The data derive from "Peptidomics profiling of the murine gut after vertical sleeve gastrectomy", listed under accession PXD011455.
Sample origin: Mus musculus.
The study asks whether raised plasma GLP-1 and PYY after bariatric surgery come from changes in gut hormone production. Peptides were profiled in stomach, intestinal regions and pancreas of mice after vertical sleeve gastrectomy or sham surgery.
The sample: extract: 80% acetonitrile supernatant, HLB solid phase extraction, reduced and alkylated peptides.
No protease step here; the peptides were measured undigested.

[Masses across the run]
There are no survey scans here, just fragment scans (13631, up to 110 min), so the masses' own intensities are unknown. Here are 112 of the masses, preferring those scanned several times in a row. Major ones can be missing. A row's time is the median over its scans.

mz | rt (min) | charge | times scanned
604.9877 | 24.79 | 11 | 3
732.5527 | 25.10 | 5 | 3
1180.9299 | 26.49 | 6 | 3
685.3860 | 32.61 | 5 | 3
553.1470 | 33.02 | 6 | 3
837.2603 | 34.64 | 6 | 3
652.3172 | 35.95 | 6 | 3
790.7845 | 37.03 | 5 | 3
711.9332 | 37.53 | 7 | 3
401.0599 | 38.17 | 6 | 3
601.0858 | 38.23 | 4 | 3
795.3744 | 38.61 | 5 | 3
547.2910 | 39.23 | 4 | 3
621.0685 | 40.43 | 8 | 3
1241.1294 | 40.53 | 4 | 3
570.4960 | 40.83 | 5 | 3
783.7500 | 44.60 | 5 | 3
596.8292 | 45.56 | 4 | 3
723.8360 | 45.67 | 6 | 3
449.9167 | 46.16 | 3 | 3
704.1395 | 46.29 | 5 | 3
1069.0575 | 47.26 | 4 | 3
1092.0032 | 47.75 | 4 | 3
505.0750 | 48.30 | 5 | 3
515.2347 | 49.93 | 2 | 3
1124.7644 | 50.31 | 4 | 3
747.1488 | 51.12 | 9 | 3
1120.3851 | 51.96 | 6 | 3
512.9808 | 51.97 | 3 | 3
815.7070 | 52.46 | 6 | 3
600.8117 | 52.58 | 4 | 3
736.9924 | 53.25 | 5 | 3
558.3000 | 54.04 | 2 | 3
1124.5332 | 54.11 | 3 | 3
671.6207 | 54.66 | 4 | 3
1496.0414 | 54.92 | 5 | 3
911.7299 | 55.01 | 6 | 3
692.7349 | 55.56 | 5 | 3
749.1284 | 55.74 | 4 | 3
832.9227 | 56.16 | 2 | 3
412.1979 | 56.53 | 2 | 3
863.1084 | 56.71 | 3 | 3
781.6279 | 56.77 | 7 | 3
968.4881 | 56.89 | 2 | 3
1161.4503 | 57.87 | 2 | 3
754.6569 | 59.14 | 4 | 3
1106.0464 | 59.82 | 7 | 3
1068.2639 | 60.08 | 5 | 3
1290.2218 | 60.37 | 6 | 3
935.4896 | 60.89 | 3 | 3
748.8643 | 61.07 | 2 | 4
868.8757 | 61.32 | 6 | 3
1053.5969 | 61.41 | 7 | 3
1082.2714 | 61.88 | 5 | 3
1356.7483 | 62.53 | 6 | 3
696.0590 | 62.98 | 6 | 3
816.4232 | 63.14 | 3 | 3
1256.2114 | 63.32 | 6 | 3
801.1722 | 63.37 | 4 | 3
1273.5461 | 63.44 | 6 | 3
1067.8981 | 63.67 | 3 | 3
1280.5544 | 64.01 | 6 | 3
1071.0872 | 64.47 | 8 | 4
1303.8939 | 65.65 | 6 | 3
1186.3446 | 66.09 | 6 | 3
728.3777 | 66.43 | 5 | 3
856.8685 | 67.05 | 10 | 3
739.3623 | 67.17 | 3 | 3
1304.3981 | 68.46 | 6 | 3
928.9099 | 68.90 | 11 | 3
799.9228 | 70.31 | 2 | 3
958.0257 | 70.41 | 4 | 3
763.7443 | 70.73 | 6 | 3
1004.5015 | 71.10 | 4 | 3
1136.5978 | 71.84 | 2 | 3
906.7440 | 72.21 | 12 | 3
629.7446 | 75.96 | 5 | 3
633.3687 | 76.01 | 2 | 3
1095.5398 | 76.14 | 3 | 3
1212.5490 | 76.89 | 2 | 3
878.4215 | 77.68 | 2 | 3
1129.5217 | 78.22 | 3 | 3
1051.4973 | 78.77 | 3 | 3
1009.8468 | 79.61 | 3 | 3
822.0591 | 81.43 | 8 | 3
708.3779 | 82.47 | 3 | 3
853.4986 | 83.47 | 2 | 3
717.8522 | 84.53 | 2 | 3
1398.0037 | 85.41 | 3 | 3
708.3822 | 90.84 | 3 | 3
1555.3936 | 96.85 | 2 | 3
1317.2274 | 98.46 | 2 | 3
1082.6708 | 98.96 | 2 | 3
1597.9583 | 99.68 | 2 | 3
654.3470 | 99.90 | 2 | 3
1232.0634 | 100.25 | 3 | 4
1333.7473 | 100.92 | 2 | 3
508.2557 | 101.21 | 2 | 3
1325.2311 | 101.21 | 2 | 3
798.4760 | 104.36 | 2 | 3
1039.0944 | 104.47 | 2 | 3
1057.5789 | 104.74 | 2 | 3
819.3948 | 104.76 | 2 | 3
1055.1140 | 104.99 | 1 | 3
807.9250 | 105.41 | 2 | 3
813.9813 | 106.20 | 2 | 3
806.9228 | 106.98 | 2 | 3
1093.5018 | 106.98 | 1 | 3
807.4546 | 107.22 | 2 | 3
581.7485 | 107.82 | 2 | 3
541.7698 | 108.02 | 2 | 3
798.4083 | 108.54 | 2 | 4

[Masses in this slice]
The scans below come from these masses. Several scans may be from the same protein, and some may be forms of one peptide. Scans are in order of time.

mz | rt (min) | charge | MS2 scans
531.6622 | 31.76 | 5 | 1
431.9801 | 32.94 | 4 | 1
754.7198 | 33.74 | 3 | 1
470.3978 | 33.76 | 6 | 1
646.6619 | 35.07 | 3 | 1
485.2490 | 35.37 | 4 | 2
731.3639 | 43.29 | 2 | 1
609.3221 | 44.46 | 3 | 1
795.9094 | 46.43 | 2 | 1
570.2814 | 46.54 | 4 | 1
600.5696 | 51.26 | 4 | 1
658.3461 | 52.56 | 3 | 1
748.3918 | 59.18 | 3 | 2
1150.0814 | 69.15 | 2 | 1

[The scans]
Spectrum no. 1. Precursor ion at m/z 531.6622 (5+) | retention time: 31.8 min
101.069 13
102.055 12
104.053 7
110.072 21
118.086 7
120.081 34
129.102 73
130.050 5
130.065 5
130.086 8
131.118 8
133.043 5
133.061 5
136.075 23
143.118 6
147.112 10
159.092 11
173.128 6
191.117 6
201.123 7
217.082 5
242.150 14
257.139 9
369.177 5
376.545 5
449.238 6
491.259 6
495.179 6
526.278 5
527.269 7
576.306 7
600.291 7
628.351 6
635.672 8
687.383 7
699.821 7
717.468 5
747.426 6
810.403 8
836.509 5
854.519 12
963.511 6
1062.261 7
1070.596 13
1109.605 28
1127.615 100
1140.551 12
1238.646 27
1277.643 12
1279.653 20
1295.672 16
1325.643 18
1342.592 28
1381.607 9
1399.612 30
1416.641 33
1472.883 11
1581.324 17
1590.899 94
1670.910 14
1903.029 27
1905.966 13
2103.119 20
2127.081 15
Matched peaks:
ion	m/z
y1 +K	147.112
y6	717.468
y7 +H	854.519
y9 +SE	1070.596
y10 +G	1127.615
y10³⁺	376.545
b2 +IQ	242.150
b4 +FH	526.278
b6 +FH	810.403
b11	1342.592
b12 +G	1399.612
y1-H2O	129.102
y1-NH3	130.086
y7-H2O	836.509
y10-H2O	1109.605
y11-NH3	1238.646
y12-NH3	1295.672
b12-H2O	1381.607
internal TV-CO	173.128
internal TV	201.123
internal SE	217.082
Imm-E	102.055
Imm-H	110.072
Imm-F	120.081
Imm-W	159.092
Top hit: IQFHFHWGSSDGQGSEHTVNKKK [99%]
Protein: Carbonic anhydrase 2 (Ca2, P00920)

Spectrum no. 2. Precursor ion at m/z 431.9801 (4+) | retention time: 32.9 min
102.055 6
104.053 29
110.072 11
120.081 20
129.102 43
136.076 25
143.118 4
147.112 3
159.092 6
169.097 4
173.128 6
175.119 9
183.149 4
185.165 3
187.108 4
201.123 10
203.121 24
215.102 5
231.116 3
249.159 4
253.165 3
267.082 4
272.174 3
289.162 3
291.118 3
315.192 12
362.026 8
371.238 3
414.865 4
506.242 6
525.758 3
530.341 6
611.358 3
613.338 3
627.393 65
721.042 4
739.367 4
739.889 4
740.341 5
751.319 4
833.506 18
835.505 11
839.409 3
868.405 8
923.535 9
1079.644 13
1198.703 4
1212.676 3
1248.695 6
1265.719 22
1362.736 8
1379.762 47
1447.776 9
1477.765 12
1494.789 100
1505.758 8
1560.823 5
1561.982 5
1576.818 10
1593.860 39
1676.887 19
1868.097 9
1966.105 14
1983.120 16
Matched peaks:
ion	m/z
y1 +R	175.119
y2 +N	289.162
y4 +LK	530.341
y5 +P	627.393
y8 +PAQ	923.535
y9 +R	1079.644
y10 +W	1265.719
y11 +N	1379.762
y12 +D	1494.789
y13 +V	1593.860
b2 +MV	231.116
y10-NH3	1248.695
y11-NH3	1362.736
y12-NH3	1477.765
y13-NH3	1576.818
a2	203.121
internal PA	169.097
internal VD-CO	187.108
internal VD	215.102
Imm-M	104.053
Imm-W	159.092
Top hit: MVDNWRPAQPLKNR [99%]
Protein: Carbonic anhydrase 2 (Ca2, P00920)

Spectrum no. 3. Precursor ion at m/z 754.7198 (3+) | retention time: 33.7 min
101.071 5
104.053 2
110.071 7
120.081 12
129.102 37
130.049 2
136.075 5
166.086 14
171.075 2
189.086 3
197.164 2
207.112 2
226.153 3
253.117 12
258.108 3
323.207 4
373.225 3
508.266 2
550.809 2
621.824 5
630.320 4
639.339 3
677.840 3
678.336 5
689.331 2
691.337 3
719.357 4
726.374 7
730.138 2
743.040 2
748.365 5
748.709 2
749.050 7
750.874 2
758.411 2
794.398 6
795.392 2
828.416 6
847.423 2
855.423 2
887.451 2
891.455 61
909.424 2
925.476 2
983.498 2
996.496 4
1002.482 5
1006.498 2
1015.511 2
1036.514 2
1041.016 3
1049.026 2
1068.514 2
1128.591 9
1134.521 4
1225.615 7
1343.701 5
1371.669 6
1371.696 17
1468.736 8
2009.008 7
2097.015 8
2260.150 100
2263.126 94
Matched peaks:
ion	m/z
y1 +F	166.086
y2 +S	253.117
y7	794.398
y8 +P	891.455
y10 +NE	1134.521
b3 +KML	373.225
b5 +QE	630.320
b6 +K	758.411
b8 +QE	1015.511
b8²⁺	508.266
b9 +L	1128.591
b10²⁺ +N	621.824
b11 +E	1371.696
b12 +P	1468.736
b18	2097.015
b18²⁺	1049.026
y9-H2O	1002.482
b10-NH3	1225.615
b11-NH3²⁺	677.840
b12-NH3²⁺	726.374
b17-H2O²⁺	996.496
precursor-H2O³⁺	748.709
precursor-NH3³⁺	749.050
internal PPK	323.207
internal PPKQST	639.339
Imm-Q	101.071
Imm-M	104.053
Imm-F	120.081
Top hit: KMLQEKQELNEPPKQSTSF [99%]
Protein: PDZ and LIM domain protein 1 (Pdlim1, O70400)

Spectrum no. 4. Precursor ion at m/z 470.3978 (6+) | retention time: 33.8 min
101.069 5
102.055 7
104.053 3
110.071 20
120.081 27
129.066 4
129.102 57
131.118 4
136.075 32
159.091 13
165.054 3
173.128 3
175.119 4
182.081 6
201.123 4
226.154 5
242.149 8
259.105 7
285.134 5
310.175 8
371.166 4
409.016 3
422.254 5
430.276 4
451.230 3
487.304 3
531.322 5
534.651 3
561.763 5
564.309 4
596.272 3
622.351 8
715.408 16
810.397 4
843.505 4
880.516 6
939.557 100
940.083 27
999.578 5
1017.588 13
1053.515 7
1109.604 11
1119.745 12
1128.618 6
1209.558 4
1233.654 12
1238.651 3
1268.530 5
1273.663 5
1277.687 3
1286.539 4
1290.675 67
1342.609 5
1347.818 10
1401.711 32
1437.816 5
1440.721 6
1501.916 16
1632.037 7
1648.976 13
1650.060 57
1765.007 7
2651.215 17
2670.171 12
Against scan 1, the neutral mass is about 163.07 Da heavier. Recurring here: scan 1's b2, b6 and b11. Moved by the same mass: that scan's y1 to 310.175 (y2 here), y6 to 880.516 (y7 here), y7 to 1017.588 (y8 here), y9 to 1233.654 (y10 here), y10 to 1290.675 (y11 here).
Matched peaks:
ion	m/z
y1 +Y	182.081
y2 +K	310.175
y7	880.516
y8 +H	1017.588
y10 +SE	1233.654
y11 +G	1290.675
b2 +IQ	242.149
b6	810.397
b8 +WG	1053.515
b11 +SSD	1342.609
y8-H2O	999.578
y9-H2O	1128.618
y11-NH3	1273.663
y12-NH3	1401.711
b9-H2O²⁺	561.763
b10-H2O	1209.558
Imm-Q	101.069
Imm-E	102.055
Imm-H	110.071
Imm-F	120.081
Imm-Y	136.075
Imm-W	159.091
Top hit: IQFHFHWGSSDGQGSEHTVNKKKY [90%]
Protein: Carbonic anhydrase 2 (Ca2, P00920)

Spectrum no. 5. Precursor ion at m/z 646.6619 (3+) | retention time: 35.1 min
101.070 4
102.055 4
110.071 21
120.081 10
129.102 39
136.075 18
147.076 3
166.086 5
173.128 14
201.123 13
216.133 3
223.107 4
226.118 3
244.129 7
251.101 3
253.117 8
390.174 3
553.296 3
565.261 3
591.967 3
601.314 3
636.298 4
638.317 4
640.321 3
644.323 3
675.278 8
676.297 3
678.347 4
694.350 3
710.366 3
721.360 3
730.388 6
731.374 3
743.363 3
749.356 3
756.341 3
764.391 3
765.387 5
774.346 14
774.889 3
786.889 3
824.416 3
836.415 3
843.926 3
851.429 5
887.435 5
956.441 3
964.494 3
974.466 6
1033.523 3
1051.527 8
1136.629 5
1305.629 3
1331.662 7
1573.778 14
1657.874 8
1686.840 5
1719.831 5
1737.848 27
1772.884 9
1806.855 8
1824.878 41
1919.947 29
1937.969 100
Matched peaks:
ion	m/z
y1 +F	166.086
y2 +S	253.117
y3 +H	390.174
y6 +NNG	675.278
y7 +V	774.346
y8 +I	887.435
y9 +S	974.466
y13	1331.662
y14²⁺ +K	730.388
y16 +YD	1737.848
y17 +S	1824.878
b2 +IS	201.123
b6	678.347
b8 +AS	836.415
b9 +K	964.494
b10 +S	1051.527
b15²⁺	774.889
b17 +HS	1772.884
y7-H2O	756.341
y9-H2O	956.441
y16-H2O	1719.831
y17-H2O	1806.855
b7-H2O	731.374
b10-H2O	1033.523
a2	173.128
precursor	1937.969
internal SK	216.133
internal SY-CO	223.107
internal DK	244.129
internal SY	251.101
Imm-H	110.071
Imm-F	120.081
Imm-Y	136.075
Top hit: ISYDKAASKSIVNNGHSF [99%]
Protein: Carbonic anhydrase 2 (Ca2, P00920)

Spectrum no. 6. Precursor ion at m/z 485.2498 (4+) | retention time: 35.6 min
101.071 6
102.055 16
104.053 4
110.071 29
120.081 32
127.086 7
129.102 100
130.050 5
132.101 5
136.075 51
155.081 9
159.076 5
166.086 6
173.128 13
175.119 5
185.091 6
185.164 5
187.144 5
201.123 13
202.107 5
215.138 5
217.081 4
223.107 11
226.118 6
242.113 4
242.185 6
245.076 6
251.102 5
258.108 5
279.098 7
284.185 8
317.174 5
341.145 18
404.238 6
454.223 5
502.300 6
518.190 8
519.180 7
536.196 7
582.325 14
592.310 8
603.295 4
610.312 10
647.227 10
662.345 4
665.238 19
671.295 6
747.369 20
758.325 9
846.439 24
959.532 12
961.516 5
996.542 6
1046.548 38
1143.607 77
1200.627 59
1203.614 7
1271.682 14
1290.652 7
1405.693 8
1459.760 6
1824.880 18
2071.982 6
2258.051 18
The same neutral mass as scan 5, at another charge. Shared peaks include that scan's b2, y1 and y17.
Matched peaks:
ion	m/z
y1 +F	166.086
y14	1459.760
y17 +SYD	1824.880
b2 +IS	201.123
a2	173.128
Imm-H	110.071
Imm-F	120.081
Imm-Y	136.075
Top hit: ISYDKAASKSIVNNGHSF [60%]; anything else [40%]
Protein: Carbonic anhydrase 2 (Ca2, P00920), if the peptide is right

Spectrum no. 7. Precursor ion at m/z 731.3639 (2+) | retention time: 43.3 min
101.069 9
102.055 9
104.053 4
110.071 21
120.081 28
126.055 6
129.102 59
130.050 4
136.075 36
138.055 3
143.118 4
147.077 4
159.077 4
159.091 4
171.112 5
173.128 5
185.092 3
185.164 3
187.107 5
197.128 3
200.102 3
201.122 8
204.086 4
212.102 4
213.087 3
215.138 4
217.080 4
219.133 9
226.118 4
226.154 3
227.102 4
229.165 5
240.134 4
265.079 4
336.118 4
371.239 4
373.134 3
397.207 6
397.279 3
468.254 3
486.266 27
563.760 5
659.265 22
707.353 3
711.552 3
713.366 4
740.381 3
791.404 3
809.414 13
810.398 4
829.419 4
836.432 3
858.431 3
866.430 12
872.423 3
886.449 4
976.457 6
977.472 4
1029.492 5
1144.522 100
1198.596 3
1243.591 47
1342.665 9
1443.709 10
Matched peaks:
ion	m/z
y2 +VT	219.133
y9	976.457
b4	486.266
b7 +PPE	809.414
b8 +G	866.430
b9 +Y	1029.492
b10 +D	1144.522
b11 +V	1243.591
b12 +V	1342.665
y2-H2O	201.122
b4-H2O	468.254
b7-H2O	791.404
b10-H2O²⁺	563.760
a1	102.055
internal PE	227.102
internal GYD	336.118
internal PPEGYD	659.265
Imm-Y	136.075
Top hit: ERVTPPEGYDVVT [99%]
Protein: PDZ and LIM domain protein 1 (Pdlim1, O70400)

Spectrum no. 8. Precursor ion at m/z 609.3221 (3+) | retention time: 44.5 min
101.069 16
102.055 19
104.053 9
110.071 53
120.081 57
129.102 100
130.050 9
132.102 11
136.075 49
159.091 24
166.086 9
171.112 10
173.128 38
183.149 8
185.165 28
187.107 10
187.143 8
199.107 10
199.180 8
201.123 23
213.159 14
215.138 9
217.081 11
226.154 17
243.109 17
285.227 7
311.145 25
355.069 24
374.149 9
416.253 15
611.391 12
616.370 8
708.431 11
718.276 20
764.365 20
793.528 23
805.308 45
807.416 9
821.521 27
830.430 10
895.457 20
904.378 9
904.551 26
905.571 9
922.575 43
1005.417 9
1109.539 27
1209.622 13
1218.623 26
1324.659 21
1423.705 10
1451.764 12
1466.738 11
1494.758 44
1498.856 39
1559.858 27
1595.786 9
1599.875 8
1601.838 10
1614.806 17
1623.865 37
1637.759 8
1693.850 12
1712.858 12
Matched peaks:
ion	m/z
y2 +SH	243.109
y3 +M	374.149
y6 +SEQ	718.276
y7 +S	805.308
y8 +V	904.378
y9 +T	1005.417
y14²⁺	807.416
y15 +V	1712.858
b2 +IV	213.159
b5 +LRE	611.391
b6 +P	708.431
b7 +I	821.521
b8 +T	922.575
y14-H2O	1595.786
b8-H2O	904.551
a2	185.165
a7	793.528
Imm-Q	101.069
Imm-E	102.055
Imm-M	104.053
Imm-H	110.071
Top hit: IVLREPITVSSEQMSH [99%]
Protein: Carbonic anhydrase 2 (Ca2, P00920)

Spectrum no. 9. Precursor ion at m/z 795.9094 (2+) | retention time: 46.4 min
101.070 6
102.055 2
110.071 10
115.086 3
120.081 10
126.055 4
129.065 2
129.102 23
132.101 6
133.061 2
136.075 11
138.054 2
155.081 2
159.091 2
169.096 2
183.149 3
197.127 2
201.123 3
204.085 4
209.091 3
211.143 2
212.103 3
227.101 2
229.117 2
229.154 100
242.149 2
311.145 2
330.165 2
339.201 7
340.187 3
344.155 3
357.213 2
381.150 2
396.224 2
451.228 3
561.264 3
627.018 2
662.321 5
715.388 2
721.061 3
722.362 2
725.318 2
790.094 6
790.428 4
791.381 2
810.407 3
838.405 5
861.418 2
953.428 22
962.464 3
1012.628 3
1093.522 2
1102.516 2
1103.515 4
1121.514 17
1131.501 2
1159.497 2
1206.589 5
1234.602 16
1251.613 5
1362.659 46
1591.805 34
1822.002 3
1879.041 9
Matched peaks:
ion	m/z
y1 +L	132.101
y2 +P	229.154
y3 +Q	357.213
b2 +ID	229.117
b3 +T	330.165
b8	838.405
b9 +D	953.428
b11 +PA	1121.514
b11²⁺	561.264
b12 +L	1234.602
b13 +Q	1362.659
y2-H2O	211.143
y3-H2O	339.201
y3-NH3	340.187
b11-H2O	1103.515
a2	201.123
a8	810.407
a11	1093.522
internal PA	169.096
internal LQ	242.149
internal QHD	381.150
Imm-Q	101.070
Imm-H	110.071
Top hit: IDTATAQHDPALQPL [99%]
Protein: Carbonic anhydrase 2 (Ca2, P00920)

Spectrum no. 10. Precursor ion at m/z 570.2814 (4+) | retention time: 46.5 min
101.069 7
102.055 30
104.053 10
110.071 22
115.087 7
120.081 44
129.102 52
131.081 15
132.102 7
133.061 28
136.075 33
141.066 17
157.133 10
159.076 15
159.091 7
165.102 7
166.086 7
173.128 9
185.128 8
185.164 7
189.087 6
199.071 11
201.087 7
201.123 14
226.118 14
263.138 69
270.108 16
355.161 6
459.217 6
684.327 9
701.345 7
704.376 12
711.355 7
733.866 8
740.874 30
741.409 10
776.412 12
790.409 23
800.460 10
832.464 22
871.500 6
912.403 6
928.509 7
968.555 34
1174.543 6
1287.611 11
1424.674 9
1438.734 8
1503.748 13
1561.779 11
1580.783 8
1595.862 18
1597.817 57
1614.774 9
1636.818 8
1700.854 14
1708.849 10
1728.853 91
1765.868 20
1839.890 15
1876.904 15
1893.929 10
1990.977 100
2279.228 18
Matched peaks:
ion	m/z
y1 +F	166.086
y2 +P	263.138
y11	1174.543
y12 +I	1287.611
y13 +H	1424.674
y15 +VL	1636.818
y16 +E	1765.868
y17 +Q	1893.929
y18 +P	1990.977
b2 +AS	159.076
y17-NH3	1876.904
b2-H2O	141.066
b3-H2O	270.108
b16-H2O	1708.849
a2	131.081
internal EPQ	355.161
Imm-E	102.055
Imm-M	104.053
Imm-H	110.071
Imm-F	120.081
Top hit: ASEPQEVLHIGSAHNRSAMPF [99%]
Protein: PDZ and LIM domain protein 1 (Pdlim1, O70400)

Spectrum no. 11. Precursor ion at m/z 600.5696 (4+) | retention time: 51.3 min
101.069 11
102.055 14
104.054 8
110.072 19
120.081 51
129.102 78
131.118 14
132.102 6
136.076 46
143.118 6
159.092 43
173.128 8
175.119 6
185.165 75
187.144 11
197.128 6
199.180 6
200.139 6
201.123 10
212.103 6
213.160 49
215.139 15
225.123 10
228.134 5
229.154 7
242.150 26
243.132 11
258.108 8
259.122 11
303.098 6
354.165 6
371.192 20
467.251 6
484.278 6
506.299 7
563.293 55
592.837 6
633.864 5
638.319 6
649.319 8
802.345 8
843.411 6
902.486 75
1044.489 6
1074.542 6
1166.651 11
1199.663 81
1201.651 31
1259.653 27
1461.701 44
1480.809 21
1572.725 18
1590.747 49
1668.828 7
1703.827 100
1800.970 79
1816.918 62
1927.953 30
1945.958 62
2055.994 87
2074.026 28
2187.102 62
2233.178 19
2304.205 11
Matched peaks:
ion	m/z
y1 +R	175.119
y5	563.293
y8 +PNK	902.486
y10 +GD	1074.542
y12 +GK	1259.653
y14 +SD	1461.701
y15 +E	1590.747
y16 +L	1703.827
y17 +I	1816.918
y18 +E	1945.958
y18³⁺	649.319
y19 +Q	2074.026
y20 +L	2187.102
b2 +LV	213.160
y15-H2O	1572.725
y16-H2O²⁺	843.411
y18-H2O	1927.953
y19-H2O	2055.994
a2	185.165
internal PN	212.103
internal EI-CO	215.139
internal EI-H2O	225.123
internal LQ	242.150
internal EI	243.132
internal QE	258.108
internal LQE	371.192
internal LQEI	484.278
Imm-Q	101.069
Imm-E	102.055
Imm-F	120.081
Top hit: LVLQEILESDGKGDPNKPSGFR [99%]
Protein: PDZ and LIM domain protein 1 (Pdlim1, O70400)

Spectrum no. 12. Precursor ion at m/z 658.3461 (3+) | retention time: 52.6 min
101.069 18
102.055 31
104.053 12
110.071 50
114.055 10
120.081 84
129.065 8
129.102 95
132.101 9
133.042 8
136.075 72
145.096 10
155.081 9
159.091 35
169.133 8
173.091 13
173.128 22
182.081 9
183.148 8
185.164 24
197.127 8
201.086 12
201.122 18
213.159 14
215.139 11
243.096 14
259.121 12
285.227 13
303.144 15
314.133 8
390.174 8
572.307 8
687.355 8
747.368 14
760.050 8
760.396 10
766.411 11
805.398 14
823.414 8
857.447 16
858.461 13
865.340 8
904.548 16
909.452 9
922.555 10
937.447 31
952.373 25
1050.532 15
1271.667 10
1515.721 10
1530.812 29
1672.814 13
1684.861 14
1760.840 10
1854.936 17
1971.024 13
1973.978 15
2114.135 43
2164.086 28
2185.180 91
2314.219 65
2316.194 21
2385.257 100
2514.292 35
Relative to scan 8, this peptide measures about 147.07 Da heavier. The peaks in common include scan 8's b2 and b8. Moved by the same mass: that scan's y2 to 390.174 (y3 here), y6 to 865.340 (y7 here), y7 to 952.373 (y8 here).
Matched peaks:
ion	m/z
y2 +HF	303.144
y3 +S	390.174
y7	865.340
y8 +S	952.373
y15	1760.840
b2 +IV	213.159
b8	922.555
b8-H2O	904.548
a2	185.164
Imm-Q	101.069
Imm-E	102.055
Imm-M	104.053
Imm-H	110.071
Imm-F	120.081
Top hit: IVLREPITVSSEQMSHF [90%]
Protein: Carbonic anhydrase 2 (Ca2, P00920)

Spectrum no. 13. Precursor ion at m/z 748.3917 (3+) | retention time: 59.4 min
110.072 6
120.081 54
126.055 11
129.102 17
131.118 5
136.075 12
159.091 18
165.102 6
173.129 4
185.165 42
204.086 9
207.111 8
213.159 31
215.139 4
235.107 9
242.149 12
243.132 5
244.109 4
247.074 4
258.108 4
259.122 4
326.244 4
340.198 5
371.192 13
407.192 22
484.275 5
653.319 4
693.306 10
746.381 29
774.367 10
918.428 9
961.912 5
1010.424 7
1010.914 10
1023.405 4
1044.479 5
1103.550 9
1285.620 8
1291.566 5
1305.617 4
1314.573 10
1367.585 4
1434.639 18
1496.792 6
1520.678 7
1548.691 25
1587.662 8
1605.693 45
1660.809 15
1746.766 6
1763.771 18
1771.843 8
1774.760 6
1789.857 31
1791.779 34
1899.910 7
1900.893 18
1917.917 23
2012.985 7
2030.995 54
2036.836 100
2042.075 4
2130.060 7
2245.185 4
Compared with scan 11, this peptide measures about 156.10 Da lighter. Recurring here: scan 11's b2. Moved by the same mass: scan 11's y5 to 407.192 (y4 here), y8 to 746.381 (y7 here), y10 to 918.428 (y9 here), y12 to 1103.550 (y11 here), y14 to 1305.617 (y13 here).
Matched peaks:
ion	m/z
y4	407.192
y7 +PNK	746.381
y9 +GD	918.428
y11 +GK	1103.550
y13 +SD	1305.617
y14 +E	1434.639
y15²⁺ +L	774.367
y16 +I	1660.809
y17 +E	1789.857
y18 +Q	1917.917
y19 +L	2030.995
y20 +V	2130.060
b2 +LV	213.159
b3 +L	326.244
y17-H2O	1771.843
y18-H2O	1899.910
y18-NH3	1900.893
y19-H2O	2012.985
a2	185.165
internal EI-CO	215.139
internal LQ	242.149
internal EI	243.132
internal QE	258.108
internal PNK	340.198
internal LQE	371.192
internal LQEI	484.275
Imm-F	120.081
Top hit: LVLQEILESDGKGDPNKPSGF [99%]
Protein: PDZ and LIM domain protein 1 (Pdlim1, O70400)

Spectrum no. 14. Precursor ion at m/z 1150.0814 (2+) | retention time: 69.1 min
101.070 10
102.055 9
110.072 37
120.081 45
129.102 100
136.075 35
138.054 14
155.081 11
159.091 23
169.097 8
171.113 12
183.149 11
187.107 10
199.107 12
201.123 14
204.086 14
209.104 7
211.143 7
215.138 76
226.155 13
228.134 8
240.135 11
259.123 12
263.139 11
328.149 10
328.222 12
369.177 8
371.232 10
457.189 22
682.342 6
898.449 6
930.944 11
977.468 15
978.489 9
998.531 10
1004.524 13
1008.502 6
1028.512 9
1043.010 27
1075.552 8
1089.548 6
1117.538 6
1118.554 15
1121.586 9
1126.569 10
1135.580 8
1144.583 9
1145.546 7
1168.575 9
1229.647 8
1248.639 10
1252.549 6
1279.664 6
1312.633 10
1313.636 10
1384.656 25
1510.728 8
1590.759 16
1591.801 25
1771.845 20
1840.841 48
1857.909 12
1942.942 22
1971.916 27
Matched peaks:
ion	m/z
y2 +PV	215.138
y3 +I	328.222
b2 +PT	199.107
b3 +E	328.149
b4 +E	457.189
b6 +PK	682.342
b12	1313.636
b13 +A	1384.656
b17	1771.845
b19 +SI	1971.916
b20²⁺ +I	1043.010
b15-H2O	1510.728
b18-H2O	1840.841
b19-H2O²⁺	977.468
a2	171.113
Imm-E	102.055
Imm-W	159.091
Top hit: PTEEPKLGSTC[Carbamidomethyl]LASGWGSIIPV [90%]
Protein: Kallikrein 1-related peptidase b1 (Klk1b1, P00755)

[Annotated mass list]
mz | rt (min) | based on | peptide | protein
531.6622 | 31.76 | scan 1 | IQFHFHWGSSDGQGSEHTVNKKK | Ca2
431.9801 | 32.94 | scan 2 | MVDNWRPAQPLKNR | Ca2
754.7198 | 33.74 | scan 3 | KMLQEKQELNEPPKQSTSF | Pdlim1
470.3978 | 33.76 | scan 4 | IQFHFHWGSSDGQGSEHTVNKKKY | Ca2
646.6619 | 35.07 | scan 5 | ISYDKAASKSIVNNGHSF | Ca2
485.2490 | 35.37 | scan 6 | ISYDKAASKSIVNNGHSF (uncertain) | Ca2, if the peptide is right
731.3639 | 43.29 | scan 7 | ERVTPPEGYDVVT | Pdlim1
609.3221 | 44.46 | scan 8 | IVLREPITVSSEQMSH | Ca2
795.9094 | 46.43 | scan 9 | IDTATAQHDPALQPL | Ca2
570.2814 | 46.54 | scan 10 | ASEPQEVLHIGSAHNRSAMPF | Pdlim1
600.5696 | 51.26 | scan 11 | LVLQEILESDGKGDPNKPSGFR | Pdlim1
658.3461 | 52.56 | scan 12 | IVLREPITVSSEQMSHF | Ca2
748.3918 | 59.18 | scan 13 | LVLQEILESDGKGDPNKPSGF | Pdlim1
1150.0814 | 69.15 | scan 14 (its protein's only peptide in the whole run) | PTEEPKLGSTC[Carbamidomethyl]LASGWGSIIPV | Klk1b1 (rests on one peptide)

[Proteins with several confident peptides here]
- Scans 1, 2, 4, 5, 8, 9 and 12: 7 peptides of Carbonic anhydrase 2 (Ca2, P00920). These scans cover residues 33-47, 49-66, 91-114, 209-225 and 240-253 of its 260 residues. Scan 6 may belong here too.
- Scans 3, 7, 10, 11 and 13: 5 peptides of PDZ and LIM domain protein 1 (Pdlim1, O70400). These scans cover residues 107-127, 196-236 and 311-323 of its 327 residues.